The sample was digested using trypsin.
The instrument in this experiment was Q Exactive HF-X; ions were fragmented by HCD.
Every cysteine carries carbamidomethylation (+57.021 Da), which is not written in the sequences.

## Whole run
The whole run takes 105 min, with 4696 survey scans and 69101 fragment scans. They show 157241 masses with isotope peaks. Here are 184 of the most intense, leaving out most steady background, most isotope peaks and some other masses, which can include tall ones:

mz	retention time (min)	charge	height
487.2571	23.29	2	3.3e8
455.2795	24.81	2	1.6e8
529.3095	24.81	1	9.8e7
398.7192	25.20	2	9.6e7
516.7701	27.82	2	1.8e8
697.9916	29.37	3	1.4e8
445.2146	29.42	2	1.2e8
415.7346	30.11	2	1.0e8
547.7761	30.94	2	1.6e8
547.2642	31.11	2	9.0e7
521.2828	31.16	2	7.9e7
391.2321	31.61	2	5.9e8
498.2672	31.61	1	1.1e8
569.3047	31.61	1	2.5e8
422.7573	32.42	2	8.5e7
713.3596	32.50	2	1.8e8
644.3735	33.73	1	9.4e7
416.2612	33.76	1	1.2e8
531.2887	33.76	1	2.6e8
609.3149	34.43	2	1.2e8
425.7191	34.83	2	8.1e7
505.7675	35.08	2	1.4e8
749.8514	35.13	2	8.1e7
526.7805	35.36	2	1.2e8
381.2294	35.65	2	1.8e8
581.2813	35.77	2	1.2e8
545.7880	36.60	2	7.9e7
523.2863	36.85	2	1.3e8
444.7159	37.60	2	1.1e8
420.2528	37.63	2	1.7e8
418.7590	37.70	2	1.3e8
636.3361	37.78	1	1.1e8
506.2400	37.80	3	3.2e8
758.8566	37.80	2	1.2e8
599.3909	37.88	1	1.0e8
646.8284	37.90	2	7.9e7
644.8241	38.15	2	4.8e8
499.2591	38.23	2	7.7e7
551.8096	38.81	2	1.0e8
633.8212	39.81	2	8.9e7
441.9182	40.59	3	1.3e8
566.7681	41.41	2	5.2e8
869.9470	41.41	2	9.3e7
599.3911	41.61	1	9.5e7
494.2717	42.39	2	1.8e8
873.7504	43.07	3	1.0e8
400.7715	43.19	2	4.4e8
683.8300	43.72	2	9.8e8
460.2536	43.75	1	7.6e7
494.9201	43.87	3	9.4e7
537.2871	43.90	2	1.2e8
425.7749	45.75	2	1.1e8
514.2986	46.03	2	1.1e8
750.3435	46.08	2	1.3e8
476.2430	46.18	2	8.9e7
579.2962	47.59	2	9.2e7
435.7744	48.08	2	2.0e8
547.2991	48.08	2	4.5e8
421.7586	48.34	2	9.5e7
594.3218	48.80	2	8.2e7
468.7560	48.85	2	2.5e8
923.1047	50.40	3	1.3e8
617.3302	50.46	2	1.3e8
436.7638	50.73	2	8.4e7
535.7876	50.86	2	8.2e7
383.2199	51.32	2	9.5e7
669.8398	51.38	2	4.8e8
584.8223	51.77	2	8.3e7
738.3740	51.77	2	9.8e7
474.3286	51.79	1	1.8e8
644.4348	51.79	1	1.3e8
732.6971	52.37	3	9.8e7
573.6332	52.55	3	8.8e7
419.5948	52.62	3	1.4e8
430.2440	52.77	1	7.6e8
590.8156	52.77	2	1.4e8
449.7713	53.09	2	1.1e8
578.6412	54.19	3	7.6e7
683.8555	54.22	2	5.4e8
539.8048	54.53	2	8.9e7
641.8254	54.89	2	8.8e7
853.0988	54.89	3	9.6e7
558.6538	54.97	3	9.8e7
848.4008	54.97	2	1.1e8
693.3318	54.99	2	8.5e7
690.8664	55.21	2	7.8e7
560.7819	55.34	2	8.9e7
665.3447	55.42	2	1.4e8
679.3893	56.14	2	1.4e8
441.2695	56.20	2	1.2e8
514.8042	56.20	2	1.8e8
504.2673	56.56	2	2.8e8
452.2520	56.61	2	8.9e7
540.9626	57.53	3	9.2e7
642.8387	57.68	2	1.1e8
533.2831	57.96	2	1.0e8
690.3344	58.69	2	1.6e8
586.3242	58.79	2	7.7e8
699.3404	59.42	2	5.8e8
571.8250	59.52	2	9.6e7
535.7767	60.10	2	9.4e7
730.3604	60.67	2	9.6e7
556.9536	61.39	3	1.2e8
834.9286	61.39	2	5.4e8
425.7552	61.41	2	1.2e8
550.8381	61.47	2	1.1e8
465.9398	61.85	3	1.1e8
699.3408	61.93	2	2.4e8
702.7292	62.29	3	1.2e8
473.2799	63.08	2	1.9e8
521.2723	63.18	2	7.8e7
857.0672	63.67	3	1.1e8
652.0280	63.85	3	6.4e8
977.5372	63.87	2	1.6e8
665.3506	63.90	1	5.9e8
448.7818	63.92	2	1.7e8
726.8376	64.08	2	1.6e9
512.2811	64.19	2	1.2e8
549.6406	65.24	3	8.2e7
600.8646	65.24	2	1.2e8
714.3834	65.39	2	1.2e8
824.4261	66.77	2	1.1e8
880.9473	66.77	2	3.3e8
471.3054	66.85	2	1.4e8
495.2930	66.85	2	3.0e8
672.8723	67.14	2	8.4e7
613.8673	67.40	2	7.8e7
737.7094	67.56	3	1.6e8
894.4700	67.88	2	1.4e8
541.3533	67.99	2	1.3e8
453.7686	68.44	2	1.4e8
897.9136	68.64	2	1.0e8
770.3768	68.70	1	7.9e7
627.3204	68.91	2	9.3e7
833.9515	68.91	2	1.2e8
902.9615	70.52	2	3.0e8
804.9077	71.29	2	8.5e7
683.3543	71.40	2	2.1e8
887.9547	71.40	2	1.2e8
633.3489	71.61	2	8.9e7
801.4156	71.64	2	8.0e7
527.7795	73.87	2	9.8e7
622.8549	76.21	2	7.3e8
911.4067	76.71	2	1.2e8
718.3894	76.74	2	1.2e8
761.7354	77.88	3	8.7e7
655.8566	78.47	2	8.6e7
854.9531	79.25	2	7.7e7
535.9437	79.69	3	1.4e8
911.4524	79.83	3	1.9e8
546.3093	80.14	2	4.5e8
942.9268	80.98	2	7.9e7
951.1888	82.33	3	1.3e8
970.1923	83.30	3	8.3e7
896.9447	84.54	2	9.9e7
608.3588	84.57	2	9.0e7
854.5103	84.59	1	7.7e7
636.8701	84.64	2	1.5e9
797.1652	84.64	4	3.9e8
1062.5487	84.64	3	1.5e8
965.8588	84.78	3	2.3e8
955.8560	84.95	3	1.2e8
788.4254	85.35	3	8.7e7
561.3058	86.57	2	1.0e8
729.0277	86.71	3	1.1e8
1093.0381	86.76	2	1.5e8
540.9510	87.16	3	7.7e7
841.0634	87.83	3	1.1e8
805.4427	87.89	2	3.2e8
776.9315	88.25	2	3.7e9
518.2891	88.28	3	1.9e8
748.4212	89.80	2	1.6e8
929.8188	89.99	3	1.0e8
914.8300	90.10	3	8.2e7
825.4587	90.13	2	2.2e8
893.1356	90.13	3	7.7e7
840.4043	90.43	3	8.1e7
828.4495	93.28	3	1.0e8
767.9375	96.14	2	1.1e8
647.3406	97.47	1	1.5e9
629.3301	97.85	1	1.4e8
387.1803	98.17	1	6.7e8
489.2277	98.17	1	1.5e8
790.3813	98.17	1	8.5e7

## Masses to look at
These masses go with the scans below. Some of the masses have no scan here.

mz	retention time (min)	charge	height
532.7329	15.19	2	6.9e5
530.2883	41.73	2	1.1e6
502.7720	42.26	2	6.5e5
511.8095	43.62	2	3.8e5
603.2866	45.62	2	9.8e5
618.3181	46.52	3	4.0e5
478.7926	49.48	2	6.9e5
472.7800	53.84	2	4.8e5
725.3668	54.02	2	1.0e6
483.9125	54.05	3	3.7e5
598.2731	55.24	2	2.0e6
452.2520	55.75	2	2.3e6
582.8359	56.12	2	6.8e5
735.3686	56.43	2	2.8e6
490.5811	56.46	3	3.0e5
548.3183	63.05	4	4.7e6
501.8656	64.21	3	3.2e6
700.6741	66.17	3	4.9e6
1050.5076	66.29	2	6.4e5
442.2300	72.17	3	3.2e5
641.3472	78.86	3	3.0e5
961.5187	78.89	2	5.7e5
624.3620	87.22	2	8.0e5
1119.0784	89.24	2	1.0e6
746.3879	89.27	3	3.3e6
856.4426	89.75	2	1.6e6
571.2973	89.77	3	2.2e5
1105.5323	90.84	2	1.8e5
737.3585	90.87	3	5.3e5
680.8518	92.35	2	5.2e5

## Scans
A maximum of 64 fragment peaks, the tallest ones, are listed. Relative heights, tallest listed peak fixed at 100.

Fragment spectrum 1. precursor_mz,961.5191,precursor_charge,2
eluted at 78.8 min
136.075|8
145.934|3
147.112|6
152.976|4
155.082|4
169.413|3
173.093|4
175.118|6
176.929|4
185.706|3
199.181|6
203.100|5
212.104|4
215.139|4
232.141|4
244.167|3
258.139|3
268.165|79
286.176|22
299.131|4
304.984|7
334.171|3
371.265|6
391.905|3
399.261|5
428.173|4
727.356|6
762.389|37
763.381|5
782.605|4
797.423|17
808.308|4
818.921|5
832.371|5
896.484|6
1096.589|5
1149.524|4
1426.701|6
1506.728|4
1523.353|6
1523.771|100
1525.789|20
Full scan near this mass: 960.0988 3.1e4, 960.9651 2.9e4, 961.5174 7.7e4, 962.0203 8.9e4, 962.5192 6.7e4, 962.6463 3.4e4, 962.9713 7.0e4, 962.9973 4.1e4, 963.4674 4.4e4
Best hit: ATLIPGGSESLVYTTISGR, 0.99
Peak labels:
mz,ion
136.075,imm(Y)
155.082,b(2)-H2O+
173.093,b(2)+
175.118,y(1)+
212.104,PGG internal
215.139,TL internal
232.141,y(2)+
268.165,b(3)-H2O+
286.176,b(3)+
371.265,a(4)+
399.261,b(4)+
762.389,y(15)++
797.423,y(7)+
818.921,y(16)++
896.484,y(8)+
1096.589,y(10)+
1426.701,y(14)+
1506.728,y(15)-NH3+
1523.771,y(15)+

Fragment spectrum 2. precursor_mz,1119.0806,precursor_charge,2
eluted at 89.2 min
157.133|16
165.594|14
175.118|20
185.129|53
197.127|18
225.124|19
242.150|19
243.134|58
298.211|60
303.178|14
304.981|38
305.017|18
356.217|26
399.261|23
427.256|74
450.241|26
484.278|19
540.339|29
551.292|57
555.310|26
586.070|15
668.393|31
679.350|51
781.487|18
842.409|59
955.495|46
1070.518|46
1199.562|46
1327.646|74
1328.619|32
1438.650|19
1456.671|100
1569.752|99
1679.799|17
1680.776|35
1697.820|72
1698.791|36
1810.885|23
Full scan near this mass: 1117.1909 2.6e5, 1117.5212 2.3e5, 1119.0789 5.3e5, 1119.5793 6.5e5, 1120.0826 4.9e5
Best hit: ALLELQLEQEDLYQTFQR, 0.99
Peak labels:
mz,ion
157.133,a(2)+
175.118,y(1)+
185.129,b(2)+
225.124,LE-H2O internal
242.150,LQ internal
243.134,LE internal
298.211,b(3)+
303.178,y(2)+
356.217,LLE internal
399.261,a(4)+
427.256,b(4)+
450.241,y(3)+
484.278,LELQ internal
540.339,b(5)+
551.292,y(4)+
668.393,b(6)+
679.350,y(5)+
781.487,b(7)+
842.409,y(6)+
955.495,y(7)+
1070.518,y(8)+
1199.562,y(9)+
1327.646,y(10)+
1438.650,y(11)-H2O+
1456.671,y(11)+
1569.752,y(12)+
1679.799,y(13)-H2O+
1680.776,y(13)-NH3+
1697.820,y(13)+
1810.885,y(14)+

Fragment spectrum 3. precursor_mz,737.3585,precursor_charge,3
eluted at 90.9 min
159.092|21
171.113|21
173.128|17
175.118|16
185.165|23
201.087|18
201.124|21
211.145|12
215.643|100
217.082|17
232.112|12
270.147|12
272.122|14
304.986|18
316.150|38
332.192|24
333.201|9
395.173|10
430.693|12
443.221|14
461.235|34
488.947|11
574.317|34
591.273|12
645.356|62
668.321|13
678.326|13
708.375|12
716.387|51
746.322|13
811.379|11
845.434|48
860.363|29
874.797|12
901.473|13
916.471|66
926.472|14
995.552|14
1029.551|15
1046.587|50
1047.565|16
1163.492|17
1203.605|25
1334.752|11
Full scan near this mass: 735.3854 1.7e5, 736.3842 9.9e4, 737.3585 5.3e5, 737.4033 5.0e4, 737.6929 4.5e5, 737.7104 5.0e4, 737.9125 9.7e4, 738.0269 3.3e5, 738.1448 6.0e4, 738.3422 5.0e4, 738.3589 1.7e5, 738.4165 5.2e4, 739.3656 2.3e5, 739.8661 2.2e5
Best hit: VAANSCWAFSSLAEAALENAK, 0.99
Peak labels:
mz,ion
159.092,imm(W)
171.113,b(2)+
201.087,AE internal
201.124,y(2)-NH3+
272.122,AEA internal
332.192,y(3)+
443.221,b(5)+
461.235,y(4)+
574.317,y(5)+
645.356,y(6)+
716.387,y(7)+
845.434,y(8)+
860.363,b(8)+
916.471,y(9)+
1029.551,y(10)+
1163.492,b(11)-H2O+
1203.605,y(12)+

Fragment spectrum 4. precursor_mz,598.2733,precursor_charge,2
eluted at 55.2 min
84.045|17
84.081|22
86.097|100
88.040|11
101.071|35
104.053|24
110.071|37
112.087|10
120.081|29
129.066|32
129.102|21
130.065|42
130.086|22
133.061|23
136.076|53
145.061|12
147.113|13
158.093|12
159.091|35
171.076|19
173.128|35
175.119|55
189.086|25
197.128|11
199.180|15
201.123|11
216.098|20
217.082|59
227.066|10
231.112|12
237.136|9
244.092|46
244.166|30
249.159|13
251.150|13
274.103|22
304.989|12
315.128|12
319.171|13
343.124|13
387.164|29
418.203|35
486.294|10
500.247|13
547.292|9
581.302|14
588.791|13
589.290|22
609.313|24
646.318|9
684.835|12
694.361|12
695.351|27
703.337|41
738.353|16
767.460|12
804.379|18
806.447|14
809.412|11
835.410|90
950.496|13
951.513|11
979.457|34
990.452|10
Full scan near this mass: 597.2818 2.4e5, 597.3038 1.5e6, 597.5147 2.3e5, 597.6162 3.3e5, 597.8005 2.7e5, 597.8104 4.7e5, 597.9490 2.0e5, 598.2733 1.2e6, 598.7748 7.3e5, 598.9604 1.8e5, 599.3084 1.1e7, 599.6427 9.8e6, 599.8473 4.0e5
Best hit: TDGSPEFTWR, 0.99
Peak labels:
mz,ion
84.045,imm(E-H2O)
88.040,imm(D)
112.087,imm(R-NH3)
120.081,imm(F)
158.093,y(1)-NH3+
159.091,imm(W)
175.119,y(1)+
189.086,a(2)+
217.082,b(2)+
274.103,b(3)+
343.124,b(4)-H2O+
418.203,y(6)++
609.313,y(4)+
738.353,y(5)+
835.410,y(6)+
979.457,y(8)+

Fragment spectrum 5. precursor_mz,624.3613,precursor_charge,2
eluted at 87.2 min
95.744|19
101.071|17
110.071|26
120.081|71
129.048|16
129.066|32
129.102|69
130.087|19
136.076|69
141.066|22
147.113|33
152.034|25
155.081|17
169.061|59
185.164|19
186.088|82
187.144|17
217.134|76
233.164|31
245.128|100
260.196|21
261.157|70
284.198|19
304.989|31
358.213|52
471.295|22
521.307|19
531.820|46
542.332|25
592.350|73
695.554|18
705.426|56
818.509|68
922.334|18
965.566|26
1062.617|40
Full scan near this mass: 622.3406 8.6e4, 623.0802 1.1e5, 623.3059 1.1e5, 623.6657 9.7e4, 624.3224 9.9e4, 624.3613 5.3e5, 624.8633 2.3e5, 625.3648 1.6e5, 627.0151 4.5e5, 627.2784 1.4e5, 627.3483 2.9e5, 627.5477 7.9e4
Best hit: GQPFLIAFINK, 0.99
Peak labels:
mz,ion
101.071,imm(Q)
120.081,imm(F)
129.102,y(1)-H2O+
130.087,y(1)-NH3+
147.113,y(1)+
169.061,b(2)-NH3+
186.088,b(2)+
217.134,PF-CO internal
245.128,PF internal
261.157,y(2)+
358.213,PFL internal
471.295,PFLI internal
521.307,y(4)+
531.820,y(9)++
542.332,PFLIA internal
592.350,y(5)+
705.426,y(6)+
818.509,y(7)+
965.566,y(8)+
1062.617,y(9)+

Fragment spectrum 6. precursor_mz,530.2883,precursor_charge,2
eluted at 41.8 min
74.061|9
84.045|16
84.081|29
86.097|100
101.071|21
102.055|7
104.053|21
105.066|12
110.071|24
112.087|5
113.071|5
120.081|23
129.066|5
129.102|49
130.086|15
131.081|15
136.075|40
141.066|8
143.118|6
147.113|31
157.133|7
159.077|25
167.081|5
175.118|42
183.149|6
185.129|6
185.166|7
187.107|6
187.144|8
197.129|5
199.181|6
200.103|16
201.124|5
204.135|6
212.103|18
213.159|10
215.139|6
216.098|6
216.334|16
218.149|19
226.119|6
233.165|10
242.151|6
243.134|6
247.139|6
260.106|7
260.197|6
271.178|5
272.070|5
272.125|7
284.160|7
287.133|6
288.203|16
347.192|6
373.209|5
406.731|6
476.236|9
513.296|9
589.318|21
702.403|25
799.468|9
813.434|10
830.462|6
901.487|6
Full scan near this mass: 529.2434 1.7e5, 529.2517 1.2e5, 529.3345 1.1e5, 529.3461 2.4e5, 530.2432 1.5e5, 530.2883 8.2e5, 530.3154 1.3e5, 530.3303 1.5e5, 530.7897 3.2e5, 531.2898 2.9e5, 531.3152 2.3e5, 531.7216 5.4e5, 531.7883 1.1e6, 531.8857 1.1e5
Best hit: ASAQLLEEAK, 0.99
Peak labels:
mz,ion
84.045,imm(E-H2O)
84.081,imm(K-NH3)
86.097,imm(L/I)
101.071,imm(Q)
102.055,imm(E)
129.102,y(1)-H2O+
130.086,y(1)-NH3+
131.081,a(2)+
141.066,b(2)-H2O+
147.113,y(1)+
159.077,b(2)+
201.124,y(2)-NH3+
212.103,b(3)-H2O+
218.149,y(2)+
287.133,SAQ internal
347.192,y(3)+
406.731,y(7)-H2O++
476.236,y(4)+
589.318,y(5)+
702.403,y(6)+
813.434,y(7)-NH3+
830.462,y(7)+

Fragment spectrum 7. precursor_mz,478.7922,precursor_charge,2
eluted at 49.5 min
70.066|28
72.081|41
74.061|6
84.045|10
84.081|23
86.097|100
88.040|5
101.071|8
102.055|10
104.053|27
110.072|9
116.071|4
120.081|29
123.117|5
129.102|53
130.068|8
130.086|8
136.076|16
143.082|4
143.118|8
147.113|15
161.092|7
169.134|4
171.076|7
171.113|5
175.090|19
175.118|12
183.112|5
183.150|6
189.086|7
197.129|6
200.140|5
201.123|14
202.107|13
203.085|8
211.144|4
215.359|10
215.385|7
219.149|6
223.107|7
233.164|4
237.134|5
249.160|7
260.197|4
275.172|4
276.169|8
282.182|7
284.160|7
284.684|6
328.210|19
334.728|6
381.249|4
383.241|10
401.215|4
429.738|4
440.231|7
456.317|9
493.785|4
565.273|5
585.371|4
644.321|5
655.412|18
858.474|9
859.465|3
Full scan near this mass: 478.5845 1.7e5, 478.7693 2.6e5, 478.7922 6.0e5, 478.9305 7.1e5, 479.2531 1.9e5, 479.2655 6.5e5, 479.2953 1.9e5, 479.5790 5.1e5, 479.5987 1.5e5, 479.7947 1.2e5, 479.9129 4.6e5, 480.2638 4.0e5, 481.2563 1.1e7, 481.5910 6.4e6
Best hit: STLPLAVQK, 0.98
Peak labels:
mz,ion
70.066,imm(P)
72.081,imm(V)
74.061,imm(T)
84.045,imm(Q-NH3)
84.081,imm(K-NH3)
86.097,imm(L/I)
101.071,imm(Q)
129.102,y(1)-H2O+
130.086,y(1)-NH3+
147.113,y(1)+
161.092,a(2)+
171.076,b(2)-H2O+
189.086,b(2)+
275.172,y(2)+
282.182,PLA internal
284.160,b(3)-H2O+
328.210,y(6)++
381.249,PLAV internal
655.412,y(6)+

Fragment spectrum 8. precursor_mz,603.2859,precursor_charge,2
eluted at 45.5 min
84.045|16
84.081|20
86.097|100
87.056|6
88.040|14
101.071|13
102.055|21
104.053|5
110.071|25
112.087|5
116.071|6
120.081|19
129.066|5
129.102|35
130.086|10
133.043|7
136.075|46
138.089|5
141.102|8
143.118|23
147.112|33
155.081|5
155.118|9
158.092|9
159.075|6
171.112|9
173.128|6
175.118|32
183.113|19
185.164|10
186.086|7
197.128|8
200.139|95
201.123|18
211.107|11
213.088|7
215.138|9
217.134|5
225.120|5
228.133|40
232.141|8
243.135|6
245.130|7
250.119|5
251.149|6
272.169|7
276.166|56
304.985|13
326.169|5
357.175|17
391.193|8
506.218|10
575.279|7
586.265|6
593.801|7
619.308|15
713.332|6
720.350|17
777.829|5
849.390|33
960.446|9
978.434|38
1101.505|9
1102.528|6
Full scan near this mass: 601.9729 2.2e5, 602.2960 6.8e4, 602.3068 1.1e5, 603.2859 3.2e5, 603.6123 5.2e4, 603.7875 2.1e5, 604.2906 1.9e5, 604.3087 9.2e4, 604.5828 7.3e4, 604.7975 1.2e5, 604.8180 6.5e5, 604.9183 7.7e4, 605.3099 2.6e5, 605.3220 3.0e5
Best hit: NLEETIDDTR, 0.99
Peak labels:
mz,ion
84.045,imm(E-H2O)
86.097,imm(L/I)
87.056,a(1)+
88.040,imm(D)
102.055,imm(E)
112.087,imm(R-NH3)
158.092,y(1)-NH3+
175.118,y(1)+
197.128,TI-H2O internal
200.139,a(2)+
211.107,b(2)-NH3+
215.138,TI internal
225.120,LE-H2O internal
228.133,b(2)+
243.135,LE internal
276.166,y(2)+
357.175,b(3)+
391.193,y(3)+
506.218,y(4)+
619.308,y(5)+
720.350,y(6)+
849.390,y(7)+
978.434,y(8)+

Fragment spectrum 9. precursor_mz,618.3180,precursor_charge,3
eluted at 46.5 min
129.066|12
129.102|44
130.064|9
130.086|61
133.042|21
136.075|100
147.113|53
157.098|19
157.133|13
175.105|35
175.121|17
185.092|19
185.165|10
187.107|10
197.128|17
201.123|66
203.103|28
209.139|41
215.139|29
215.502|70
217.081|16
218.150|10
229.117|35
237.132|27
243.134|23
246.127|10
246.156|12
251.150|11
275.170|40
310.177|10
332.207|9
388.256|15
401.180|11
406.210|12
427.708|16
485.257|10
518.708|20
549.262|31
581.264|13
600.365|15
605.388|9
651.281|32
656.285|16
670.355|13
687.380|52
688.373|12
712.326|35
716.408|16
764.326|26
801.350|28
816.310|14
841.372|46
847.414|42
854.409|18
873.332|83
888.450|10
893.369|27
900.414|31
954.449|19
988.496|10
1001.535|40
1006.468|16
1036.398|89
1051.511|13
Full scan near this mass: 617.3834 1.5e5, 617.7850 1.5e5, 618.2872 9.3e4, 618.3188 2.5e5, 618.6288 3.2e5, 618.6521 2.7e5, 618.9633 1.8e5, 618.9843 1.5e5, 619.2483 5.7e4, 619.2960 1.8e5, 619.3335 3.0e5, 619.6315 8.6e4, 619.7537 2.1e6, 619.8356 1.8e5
Best hit: EIIHLQSGQCGNQIGAK, 0.90
Peak labels:
mz,ion
129.102,y(1)-H2O+
130.086,y(1)-NH3+
133.042,imm(C(cam))
147.113,y(1)+
201.123,y(2)-NH3+
215.139,a(2)+
218.150,y(2)+
243.134,b(2)+
275.170,y(3)+
388.256,y(4)+
401.180,QSGQ internal
670.355,y(7)-NH3+
687.380,y(7)+
716.408,b(6)-H2O+
847.414,y(8)+
Likely also present: VHDTQYGVIEYSSEAR, charge 3, m/z 618.63; its peaks: y(1)+ 175.121, y(2)+ 246.156, y(5)+ 549.262, b(5)+ 581.264, y(6)+ 712.326, b(7)+ 801.350, y(7)+ 841.372, y(8)+ 954.449

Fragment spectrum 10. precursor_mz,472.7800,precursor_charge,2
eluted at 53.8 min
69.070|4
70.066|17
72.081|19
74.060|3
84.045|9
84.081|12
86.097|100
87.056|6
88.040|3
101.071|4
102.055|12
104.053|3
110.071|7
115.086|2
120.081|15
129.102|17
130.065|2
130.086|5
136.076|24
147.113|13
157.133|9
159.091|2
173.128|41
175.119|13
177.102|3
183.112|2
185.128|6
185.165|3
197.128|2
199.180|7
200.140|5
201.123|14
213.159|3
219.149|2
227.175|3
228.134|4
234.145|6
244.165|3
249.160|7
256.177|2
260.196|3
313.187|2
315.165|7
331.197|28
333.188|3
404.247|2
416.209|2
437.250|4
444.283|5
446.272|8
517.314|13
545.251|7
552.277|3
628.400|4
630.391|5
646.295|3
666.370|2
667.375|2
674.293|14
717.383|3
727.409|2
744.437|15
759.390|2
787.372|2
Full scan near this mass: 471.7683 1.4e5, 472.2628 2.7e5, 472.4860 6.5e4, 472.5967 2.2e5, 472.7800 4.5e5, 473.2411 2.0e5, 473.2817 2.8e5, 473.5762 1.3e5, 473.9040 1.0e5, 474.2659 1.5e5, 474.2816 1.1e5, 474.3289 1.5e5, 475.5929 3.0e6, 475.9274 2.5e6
Best hit: SINLALSAR, 0.99
Peak labels:
mz,ion
86.097,imm(L/I)
87.056,imm(N)
157.133,LA-CO internal
173.128,a(2)+
175.119,y(1)+
183.112,b(2)-H2O+
185.128,LA internal
200.140,IN-CO internal
201.123,b(2)+
228.134,IN internal
315.165,b(3)+
333.188,y(3)+
446.272,y(4)+
517.314,y(5)+
630.391,y(6)+
727.409,y(7)-NH3+
744.437,y(7)+
Likely also present: RVCEEIAIIPSK, charge 3, m/z 472.26; its peaks: y(1)+ 147.113, y(2)+ 234.145, b(2)+ 256.177, y(3)+ 331.197, b(3)+ 416.209, y(4)+ 444.283, b(4)+ 545.251, y(6)+ 628.400, b(5)+ 674.293, b(6)+ 787.372

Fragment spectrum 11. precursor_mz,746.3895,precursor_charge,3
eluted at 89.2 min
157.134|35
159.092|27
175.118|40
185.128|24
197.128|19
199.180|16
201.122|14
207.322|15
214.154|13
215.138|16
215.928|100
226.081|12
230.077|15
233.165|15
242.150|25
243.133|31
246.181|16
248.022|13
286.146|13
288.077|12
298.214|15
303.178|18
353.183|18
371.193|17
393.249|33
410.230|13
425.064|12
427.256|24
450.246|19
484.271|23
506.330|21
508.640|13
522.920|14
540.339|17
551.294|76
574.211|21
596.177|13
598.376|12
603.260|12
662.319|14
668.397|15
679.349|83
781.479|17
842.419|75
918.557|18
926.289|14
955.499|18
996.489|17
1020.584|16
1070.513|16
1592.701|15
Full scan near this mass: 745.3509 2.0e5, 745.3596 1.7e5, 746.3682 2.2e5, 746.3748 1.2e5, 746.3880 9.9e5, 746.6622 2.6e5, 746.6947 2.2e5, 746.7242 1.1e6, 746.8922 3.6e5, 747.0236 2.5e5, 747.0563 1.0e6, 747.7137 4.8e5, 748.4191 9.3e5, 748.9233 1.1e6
The same neutral mass as scan 2, in a different charge state and at about the same time. The peaks in common include that scan's y(1)+, y(2)+, y(3)+, y(4)+, y(5)+, y(6)+, y(7)+ and y(8)+.
Best hit: ALLELQLEQEDLYQTFQR, 0.99
Peak labels:
mz,ion
157.134,a(2)+
175.118,y(1)+
185.128,b(2)+
214.154,LQ-CO internal
215.138,LE-CO internal
242.150,LQ internal
243.133,LE internal
286.146,y(2)-NH3+
298.214,b(3)+
303.178,y(2)+
353.183,ELQ-H2O internal
371.193,ELQ internal
427.256,b(4)+
450.246,y(3)+
540.339,b(5)+
551.294,y(4)+
662.319,y(5)-NH3+
668.397,b(6)+
679.349,y(5)+
781.479,b(7)+
842.419,y(6)+
955.499,y(7)+
1020.584,b(9)-H2O+
1070.513,y(8)+

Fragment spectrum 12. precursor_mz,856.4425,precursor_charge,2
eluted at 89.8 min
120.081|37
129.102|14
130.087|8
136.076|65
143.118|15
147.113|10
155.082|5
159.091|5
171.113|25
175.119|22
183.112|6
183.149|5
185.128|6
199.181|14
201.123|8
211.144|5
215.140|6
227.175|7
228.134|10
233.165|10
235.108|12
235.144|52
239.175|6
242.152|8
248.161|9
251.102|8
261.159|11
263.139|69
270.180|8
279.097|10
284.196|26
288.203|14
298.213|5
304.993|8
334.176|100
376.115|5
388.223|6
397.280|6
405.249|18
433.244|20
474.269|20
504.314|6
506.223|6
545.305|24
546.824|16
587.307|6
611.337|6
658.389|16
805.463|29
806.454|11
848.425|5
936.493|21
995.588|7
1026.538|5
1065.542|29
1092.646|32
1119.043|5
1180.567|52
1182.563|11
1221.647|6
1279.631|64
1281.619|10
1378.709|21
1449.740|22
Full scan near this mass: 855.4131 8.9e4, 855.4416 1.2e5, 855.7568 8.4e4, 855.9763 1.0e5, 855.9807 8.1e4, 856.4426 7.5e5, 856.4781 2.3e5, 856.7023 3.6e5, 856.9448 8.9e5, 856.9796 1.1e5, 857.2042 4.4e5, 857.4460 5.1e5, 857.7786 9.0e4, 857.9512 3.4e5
Best hit: VYAVVDEMFLAGEIR, 0.99
Peak labels:
mz,ion
120.081,imm(F)
136.076,imm(Y)
143.118,AV-CO internal
171.113,AV internal
175.119,y(1)+
185.128,LA internal
233.165,FL-CO internal
235.108,YA internal
235.144,a(2)+
242.152,LAG internal
261.159,FL internal
263.139,b(2)+
270.180,AVV internal
288.203,y(2)+
334.176,b(3)+
376.115,DEM internal
405.249,a(4)+
433.244,b(4)+
474.269,y(4)+
545.305,y(5)+
658.389,y(6)+
805.463,y(7)+
936.493,y(8)+
1065.542,y(9)+
1180.567,y(10)+
1279.631,y(11)+
1378.709,y(12)+
1449.740,y(13)+

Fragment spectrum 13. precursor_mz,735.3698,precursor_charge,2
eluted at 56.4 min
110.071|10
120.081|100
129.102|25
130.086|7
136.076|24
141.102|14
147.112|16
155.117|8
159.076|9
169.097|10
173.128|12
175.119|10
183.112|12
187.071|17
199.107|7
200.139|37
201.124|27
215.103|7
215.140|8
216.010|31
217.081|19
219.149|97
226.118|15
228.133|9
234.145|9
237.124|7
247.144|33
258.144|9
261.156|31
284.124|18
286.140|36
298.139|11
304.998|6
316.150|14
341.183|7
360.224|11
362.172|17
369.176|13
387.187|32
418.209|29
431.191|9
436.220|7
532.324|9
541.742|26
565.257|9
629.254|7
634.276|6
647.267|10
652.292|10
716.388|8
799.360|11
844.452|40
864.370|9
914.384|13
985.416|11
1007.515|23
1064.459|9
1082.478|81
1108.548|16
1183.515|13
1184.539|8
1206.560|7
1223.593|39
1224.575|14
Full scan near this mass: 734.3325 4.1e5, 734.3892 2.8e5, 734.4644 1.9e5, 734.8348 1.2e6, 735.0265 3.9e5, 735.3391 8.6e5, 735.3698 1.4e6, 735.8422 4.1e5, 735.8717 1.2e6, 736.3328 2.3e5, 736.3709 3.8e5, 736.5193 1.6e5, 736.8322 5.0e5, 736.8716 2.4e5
Best hit: FVDTYGAENLVNK, 0.99
Peak labels:
mz,ion
120.081,imm(F)
129.102,y(1)-H2O+
130.086,y(1)-NH3+
136.076,imm(Y)
147.112,y(1)+
219.149,a(2)+
247.144,b(2)+
261.156,y(2)+
298.139,VDT-H2O internal
316.150,VDT internal
360.224,y(3)+
362.172,b(3)+
716.388,y(6)+
844.452,y(8)+
1007.515,y(9)+
1206.560,y(11)-NH3+
1223.593,y(11)+

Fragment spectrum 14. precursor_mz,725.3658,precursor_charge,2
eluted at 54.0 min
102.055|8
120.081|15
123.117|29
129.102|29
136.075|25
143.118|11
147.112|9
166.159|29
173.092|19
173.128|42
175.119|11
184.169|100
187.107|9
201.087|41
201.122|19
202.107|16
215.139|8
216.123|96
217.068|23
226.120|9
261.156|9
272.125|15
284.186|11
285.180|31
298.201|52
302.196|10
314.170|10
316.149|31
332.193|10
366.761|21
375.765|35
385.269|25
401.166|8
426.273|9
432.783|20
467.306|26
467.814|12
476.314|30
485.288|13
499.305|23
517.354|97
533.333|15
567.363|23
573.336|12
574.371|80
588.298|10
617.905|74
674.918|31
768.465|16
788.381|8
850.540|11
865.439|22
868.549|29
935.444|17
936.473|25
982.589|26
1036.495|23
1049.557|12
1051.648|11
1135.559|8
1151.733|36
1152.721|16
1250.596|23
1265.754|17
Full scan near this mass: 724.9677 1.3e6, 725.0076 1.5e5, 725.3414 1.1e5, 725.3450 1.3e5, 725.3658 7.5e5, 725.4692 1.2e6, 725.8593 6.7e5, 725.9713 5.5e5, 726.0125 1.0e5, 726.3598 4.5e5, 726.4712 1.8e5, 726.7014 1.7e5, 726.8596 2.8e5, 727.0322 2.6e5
Best hit: AEAELAYELQANK, 0.90
Peak labels:
mz,ion
102.055,imm(E)
129.102,y(1)-H2O+
136.075,imm(Y)
147.112,y(1)+
173.092,a(2)+
201.087,b(2)+
261.156,y(2)+
272.125,b(3)+
332.193,y(3)+
401.166,b(4)+
573.336,y(5)+
865.439,y(7)+
936.473,y(8)+
1049.557,y(9)+

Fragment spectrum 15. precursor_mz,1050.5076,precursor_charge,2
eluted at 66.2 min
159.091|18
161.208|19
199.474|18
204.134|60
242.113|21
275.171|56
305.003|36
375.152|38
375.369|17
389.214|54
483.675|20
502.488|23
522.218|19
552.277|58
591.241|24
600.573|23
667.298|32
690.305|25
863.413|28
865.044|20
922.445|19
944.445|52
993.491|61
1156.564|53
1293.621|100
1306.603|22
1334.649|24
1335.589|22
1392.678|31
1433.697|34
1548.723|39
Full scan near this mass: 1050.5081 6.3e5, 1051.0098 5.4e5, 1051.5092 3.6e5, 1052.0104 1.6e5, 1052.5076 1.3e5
Best hit: STADFSVVHYAGVVDYNAGK, 0.99
Peak labels:
mz,ion
204.134,y(2)+
242.113,b(3)-H2O+
275.171,y(3)+
375.152,b(4)+
389.214,y(4)+
522.218,b(5)+
552.277,y(5)+
591.241,b(6)-H2O+
667.298,y(6)+
690.305,b(7)-H2O+
922.445,y(9)+
944.445,b(9)+
993.491,y(10)+
1156.564,y(11)+
1293.621,y(12)+
1334.649,b(13)+
1392.678,y(13)+
1433.697,b(14)+
1548.723,b(15)+

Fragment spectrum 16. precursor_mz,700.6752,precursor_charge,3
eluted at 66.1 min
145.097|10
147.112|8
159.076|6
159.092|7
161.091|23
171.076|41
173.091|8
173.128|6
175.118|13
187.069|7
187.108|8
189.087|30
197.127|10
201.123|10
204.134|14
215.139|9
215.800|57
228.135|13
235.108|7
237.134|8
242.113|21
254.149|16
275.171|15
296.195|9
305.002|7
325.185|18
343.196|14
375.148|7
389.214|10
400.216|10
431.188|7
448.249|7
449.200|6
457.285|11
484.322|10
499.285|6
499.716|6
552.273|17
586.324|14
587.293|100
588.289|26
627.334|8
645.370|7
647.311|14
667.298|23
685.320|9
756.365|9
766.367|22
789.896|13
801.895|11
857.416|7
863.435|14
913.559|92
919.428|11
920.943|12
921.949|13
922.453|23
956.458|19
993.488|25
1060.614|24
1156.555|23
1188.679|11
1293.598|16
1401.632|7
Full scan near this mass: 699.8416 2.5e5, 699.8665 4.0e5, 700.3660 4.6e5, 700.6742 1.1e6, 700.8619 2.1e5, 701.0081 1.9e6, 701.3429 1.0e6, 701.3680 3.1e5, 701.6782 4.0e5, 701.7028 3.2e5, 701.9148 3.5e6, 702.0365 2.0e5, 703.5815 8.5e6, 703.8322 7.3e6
The same neutral mass as scan 15, in a different charge state and at about the same time. Shared peaks include that scan's y(3)+, y(4)+, y(5)+, y(6)+, y(9)+, y(10)+, y(11)+ and y(12)+.
Best hit: STADFSVVHYAGVVDYNAGK, 0.99
Peak labels:
mz,ion
147.112,y(1)+
161.091,a(2)+
171.076,b(2)-H2O+
187.108,y(2)-NH3+
189.087,b(2)+
204.134,y(2)+
228.135,AGV internal
242.113,b(3)-H2O+
275.171,y(3)+
375.148,b(4)+
389.214,y(4)+
449.200,DFSV internal
552.273,y(5)+
647.311,y(12)++
667.298,y(6)+
766.367,y(7)+
789.896,y(15)++
863.435,y(16)++
920.943,y(17)++
922.453,y(9)+
956.458,y(18)++
993.488,y(10)+
1156.555,y(11)+
1293.598,y(12)+

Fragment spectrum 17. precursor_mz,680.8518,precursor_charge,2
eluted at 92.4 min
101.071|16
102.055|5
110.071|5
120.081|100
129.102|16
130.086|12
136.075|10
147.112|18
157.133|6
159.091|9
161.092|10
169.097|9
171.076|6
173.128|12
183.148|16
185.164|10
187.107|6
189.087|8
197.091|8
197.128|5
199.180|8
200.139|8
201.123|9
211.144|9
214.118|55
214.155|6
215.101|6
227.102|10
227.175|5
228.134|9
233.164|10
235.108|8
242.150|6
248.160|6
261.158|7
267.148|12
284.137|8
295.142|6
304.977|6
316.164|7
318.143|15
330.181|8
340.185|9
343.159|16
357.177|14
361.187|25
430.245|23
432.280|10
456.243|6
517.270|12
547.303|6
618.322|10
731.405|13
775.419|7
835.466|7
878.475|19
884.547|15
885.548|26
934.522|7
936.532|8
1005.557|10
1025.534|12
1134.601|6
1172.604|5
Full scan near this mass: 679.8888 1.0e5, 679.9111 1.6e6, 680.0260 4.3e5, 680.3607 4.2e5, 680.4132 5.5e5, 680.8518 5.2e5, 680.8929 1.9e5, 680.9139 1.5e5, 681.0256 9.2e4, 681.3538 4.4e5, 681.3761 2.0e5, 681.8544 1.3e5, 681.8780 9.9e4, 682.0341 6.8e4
Best hit: TSFFFLTSPWK, 0.99
Peak labels:
mz,ion
120.081,imm(F)
129.102,y(1)-H2O+
130.086,y(1)-NH3+
147.112,y(1)+
159.091,imm(W)
161.092,a(2)+
171.076,b(2)-H2O+
189.087,b(2)+
316.164,y(2)-NH3+
318.143,b(3)-H2O+
430.245,y(3)+
517.270,y(4)+
618.322,y(5)+
731.405,y(6)+
878.475,y(7)+
1025.534,y(8)+
1172.604,y(9)+

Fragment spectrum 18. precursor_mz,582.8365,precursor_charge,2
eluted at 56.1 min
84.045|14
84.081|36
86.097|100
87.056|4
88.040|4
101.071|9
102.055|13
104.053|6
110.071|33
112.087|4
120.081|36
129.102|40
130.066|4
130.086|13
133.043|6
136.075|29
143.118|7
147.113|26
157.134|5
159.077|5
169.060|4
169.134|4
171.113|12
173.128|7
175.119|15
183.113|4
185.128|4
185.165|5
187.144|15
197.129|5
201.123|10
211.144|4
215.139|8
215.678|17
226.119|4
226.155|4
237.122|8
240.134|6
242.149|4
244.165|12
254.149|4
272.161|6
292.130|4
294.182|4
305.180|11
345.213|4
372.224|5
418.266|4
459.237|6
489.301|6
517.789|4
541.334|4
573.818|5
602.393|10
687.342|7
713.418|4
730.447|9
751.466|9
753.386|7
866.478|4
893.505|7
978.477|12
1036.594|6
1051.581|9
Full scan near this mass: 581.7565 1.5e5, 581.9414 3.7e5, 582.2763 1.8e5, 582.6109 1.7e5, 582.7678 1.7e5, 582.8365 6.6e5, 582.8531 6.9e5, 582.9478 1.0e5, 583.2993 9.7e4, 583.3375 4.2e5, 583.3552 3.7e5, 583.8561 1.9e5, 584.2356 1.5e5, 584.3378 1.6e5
Best hit: IGTYQLAISAK, 0.99
Peak labels:
mz,ion
84.045,imm(Q-NH3)
84.081,imm(K-NH3)
86.097,imm(L/I)
101.071,imm(Q)
129.102,y(1)-H2O+
130.086,y(1)-NH3+
136.075,imm(Y)
143.118,a(2)+
147.113,y(1)+
157.134,LA-CO internal
159.077,GT internal
171.113,b(2)+
185.128,LA internal
201.123,y(2)-NH3+
242.149,QL internal
244.165,a(3)+
254.149,b(3)-H2O+
272.161,b(3)+
292.130,YQ internal
305.180,y(3)+
418.266,y(4)+
489.301,y(5)+
517.789,y(10)-NH3++
602.393,y(6)+
713.418,y(7)-NH3+
730.447,y(7)+
893.505,y(8)+
1051.581,y(10)+

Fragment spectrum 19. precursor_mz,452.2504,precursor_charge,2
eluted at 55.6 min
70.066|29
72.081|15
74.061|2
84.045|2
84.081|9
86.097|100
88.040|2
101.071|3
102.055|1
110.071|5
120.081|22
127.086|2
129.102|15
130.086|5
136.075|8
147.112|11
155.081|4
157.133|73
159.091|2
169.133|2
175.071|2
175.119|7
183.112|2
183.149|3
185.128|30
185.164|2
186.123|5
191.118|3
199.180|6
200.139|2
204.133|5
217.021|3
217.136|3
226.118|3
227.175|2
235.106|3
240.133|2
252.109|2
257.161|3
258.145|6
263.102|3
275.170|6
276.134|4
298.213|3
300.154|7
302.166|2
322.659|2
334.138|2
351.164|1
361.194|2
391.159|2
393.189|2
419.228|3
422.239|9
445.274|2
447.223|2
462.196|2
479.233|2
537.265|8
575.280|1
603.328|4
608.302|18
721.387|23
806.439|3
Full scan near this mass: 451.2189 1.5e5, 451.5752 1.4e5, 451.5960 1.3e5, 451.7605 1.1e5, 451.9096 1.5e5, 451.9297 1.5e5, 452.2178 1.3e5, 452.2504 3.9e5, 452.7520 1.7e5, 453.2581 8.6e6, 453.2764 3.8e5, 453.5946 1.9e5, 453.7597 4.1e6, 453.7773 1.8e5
Best hit: PGALDFVGK, 0.60
Peak labels:
mz,ion
70.066,imm(P)
72.081,imm(V)
84.081,imm(K-NH3)
86.097,imm(L/I)
88.040,imm(D)
120.081,imm(F)
127.086,a(2)+
129.102,y(1)-H2O+
130.086,y(1)-NH3+
147.112,y(1)+
155.081,b(2)+
186.123,y(2)-H2O+
204.133,y(2)+
226.118,b(3)+
300.154,ALD internal
447.223,ALDF internal
806.439,y(8)+

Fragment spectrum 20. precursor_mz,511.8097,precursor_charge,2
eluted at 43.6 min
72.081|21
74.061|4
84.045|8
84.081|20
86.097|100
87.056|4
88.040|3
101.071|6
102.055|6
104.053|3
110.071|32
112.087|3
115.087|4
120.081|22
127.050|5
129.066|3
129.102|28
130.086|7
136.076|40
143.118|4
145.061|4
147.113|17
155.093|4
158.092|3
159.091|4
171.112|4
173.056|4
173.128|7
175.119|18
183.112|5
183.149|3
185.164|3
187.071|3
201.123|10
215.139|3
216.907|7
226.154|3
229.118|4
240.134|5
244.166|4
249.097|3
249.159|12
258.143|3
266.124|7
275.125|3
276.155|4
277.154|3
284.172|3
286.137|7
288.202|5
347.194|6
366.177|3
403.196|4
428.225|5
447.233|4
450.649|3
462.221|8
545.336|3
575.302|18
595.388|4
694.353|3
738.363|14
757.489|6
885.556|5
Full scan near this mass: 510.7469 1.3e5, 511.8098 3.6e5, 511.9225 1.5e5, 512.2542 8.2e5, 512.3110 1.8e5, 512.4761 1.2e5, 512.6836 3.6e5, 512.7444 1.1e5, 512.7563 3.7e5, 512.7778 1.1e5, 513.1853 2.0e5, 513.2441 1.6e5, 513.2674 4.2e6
Best hit: HQIVVSALR, 0.90 / HQSVIGLLR, 0.05
The evidence is split between these peptides.
Peak labels, taking the likeliest candidate:
mz,ion
72.081,imm(V)
84.045,imm(Q-NH3)
86.097,imm(L/I)
101.071,imm(Q)
110.071,imm(H)
112.087,imm(R-NH3)
158.092,y(1)-NH3+
175.119,y(1)+
240.134,VSA-H2O internal
249.097,b(2)-NH3+
258.143,VSA internal
266.124,b(2)+
288.202,y(2)+
545.336,y(5)+
757.489,y(7)+
885.556,y(8)+
Likely also present: GDLYIDAEK, charge 2, m/z 512.25; its peaks: y(1)+ 147.113, b(2)+ 173.056, y(2)+ 276.155, b(3)+ 286.137, y(3)+ 347.194, y(4)+ 462.221, y(5)+ 575.302, y(6)+ 738.363

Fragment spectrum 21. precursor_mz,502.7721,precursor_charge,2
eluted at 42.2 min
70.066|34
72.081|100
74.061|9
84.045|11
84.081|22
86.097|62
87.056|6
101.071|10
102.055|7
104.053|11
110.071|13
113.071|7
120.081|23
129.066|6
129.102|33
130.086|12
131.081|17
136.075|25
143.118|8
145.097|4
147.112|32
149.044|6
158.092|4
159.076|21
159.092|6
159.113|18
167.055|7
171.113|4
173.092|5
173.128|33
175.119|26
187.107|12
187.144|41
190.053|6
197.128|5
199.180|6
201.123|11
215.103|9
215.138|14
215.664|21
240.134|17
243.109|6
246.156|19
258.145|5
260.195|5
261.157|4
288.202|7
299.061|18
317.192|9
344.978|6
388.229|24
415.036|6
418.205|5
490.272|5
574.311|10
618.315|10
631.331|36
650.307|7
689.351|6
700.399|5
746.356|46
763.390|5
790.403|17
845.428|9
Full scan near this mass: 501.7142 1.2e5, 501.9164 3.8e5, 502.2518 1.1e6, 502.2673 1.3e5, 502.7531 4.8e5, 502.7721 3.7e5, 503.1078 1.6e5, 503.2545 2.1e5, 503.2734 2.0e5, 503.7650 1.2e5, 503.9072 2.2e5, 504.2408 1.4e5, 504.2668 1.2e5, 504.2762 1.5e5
Best hit: TLTASLGDAR, 0.99
Peak labels:
mz,ion
74.061,a(1)+
86.097,imm(L/I)
158.092,y(1)-NH3+
175.119,y(1)+
187.144,a(2)+
197.128,b(2)-H2O+
215.138,b(2)+
240.134,SLG-H2O internal
246.156,y(2)+
258.145,SLG internal
418.205,y(4)+
618.315,y(6)+
689.351,y(7)+
790.403,y(8)+

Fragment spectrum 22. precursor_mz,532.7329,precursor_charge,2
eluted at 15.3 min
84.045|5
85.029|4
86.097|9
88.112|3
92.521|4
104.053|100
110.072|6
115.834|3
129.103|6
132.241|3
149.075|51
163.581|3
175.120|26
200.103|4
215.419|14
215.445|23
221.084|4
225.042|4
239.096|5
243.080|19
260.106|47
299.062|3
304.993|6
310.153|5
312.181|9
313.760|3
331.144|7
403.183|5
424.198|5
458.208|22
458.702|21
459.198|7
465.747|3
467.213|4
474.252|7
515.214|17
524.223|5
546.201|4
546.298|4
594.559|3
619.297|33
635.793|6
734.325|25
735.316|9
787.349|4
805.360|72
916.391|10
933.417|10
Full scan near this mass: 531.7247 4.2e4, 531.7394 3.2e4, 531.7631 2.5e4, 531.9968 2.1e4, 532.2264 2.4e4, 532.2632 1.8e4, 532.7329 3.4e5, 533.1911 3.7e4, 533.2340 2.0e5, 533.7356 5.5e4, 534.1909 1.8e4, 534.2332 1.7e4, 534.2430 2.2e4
Best hit: MQADSGYHR, 0.95
Peak labels:
mz,ion
84.045,imm(Q-NH3)
104.053,imm(M)
110.072,imm(H)
175.120,y(1)+
200.103,QA internal
243.080,b(2)-NH3+
260.106,b(2)+
310.153,y(5)++
312.181,y(2)+
331.144,b(3)+
403.183,y(7)++
458.702,y(8)-NH3++
467.213,y(8)++
524.223,p-NH3++
619.297,y(5)+
734.325,y(6)+
787.349,y(7)-H2O+
805.360,y(7)+
916.391,y(8)-NH3+
933.417,y(8)+

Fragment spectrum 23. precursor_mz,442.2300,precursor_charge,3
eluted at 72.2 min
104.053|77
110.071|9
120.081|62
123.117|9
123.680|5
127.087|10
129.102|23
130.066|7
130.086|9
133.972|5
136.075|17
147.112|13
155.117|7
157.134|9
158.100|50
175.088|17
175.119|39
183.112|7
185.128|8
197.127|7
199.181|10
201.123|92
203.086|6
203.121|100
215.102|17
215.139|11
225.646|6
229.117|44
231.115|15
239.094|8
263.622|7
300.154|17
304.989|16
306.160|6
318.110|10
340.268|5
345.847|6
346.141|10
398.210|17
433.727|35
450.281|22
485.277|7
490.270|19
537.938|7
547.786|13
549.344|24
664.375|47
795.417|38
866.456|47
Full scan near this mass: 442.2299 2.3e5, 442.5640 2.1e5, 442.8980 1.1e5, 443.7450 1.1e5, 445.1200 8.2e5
Best hit: MVDLAMDVFKR, 0.99
Peak labels:
mz,ion
104.053,imm(M)
120.081,imm(F)
157.134,LA-CO internal
175.088,AM-CO internal
175.119,y(1)+
185.128,LA internal
201.123,DL-CO internal
203.086,AM internal
203.121,a(2)+
215.102,VD internal
225.646,y(3)++
229.117,DL internal
231.115,b(2)+
300.154,DLA internal
318.110,AMD internal
346.141,b(3)+
398.210,y(6)++
433.727,y(7)++
450.281,y(3)+
490.270,y(8)++
547.786,y(9)++
549.344,y(4)+
664.375,y(5)+
795.417,y(6)+
866.456,y(7)+

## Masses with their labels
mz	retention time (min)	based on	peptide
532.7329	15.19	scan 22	MQADSGYHR
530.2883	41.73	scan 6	ASAQLLEEAK
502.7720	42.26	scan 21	TLTASLGDAR
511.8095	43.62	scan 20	HQIVVSALR
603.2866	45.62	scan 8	NLEETIDDTR
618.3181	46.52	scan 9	EIIHLQSGQCGNQIGAK
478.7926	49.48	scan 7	STLPLAVQK
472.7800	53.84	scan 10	SINLALSAR
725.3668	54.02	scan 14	AEAELAYELQANK
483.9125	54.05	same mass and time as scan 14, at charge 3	AEAELAYELQANK
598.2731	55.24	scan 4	TDGSPEFTWR
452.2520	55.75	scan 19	PGALDFVGK (uncertain)
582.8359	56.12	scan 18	IGTYQLAISAK
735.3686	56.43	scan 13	FVDTYGAENLVNK
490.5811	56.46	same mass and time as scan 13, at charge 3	FVDTYGAENLVNK
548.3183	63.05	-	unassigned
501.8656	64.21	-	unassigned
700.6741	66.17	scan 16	STADFSVVHYAGVVDYNAGK
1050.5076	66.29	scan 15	STADFSVVHYAGVVDYNAGK
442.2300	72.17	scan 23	MVDLAMDVFKR
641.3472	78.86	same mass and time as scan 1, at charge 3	ATLIPGGSESLVYTTISGR
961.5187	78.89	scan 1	ATLIPGGSESLVYTTISGR
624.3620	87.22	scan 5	GQPFLIAFINK
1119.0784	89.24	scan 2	ALLELQLEQEDLYQTFQR
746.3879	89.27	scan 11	ALLELQLEQEDLYQTFQR
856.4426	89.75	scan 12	VYAVVDEMFLAGEIR
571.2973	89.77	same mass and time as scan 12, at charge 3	VYAVVDEMFLAGEIR
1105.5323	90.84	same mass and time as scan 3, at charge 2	VAANSCWAFSSLAEAALENAK
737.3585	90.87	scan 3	VAANSCWAFSSLAEAALENAK
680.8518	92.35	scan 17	TSFFFLTSPWK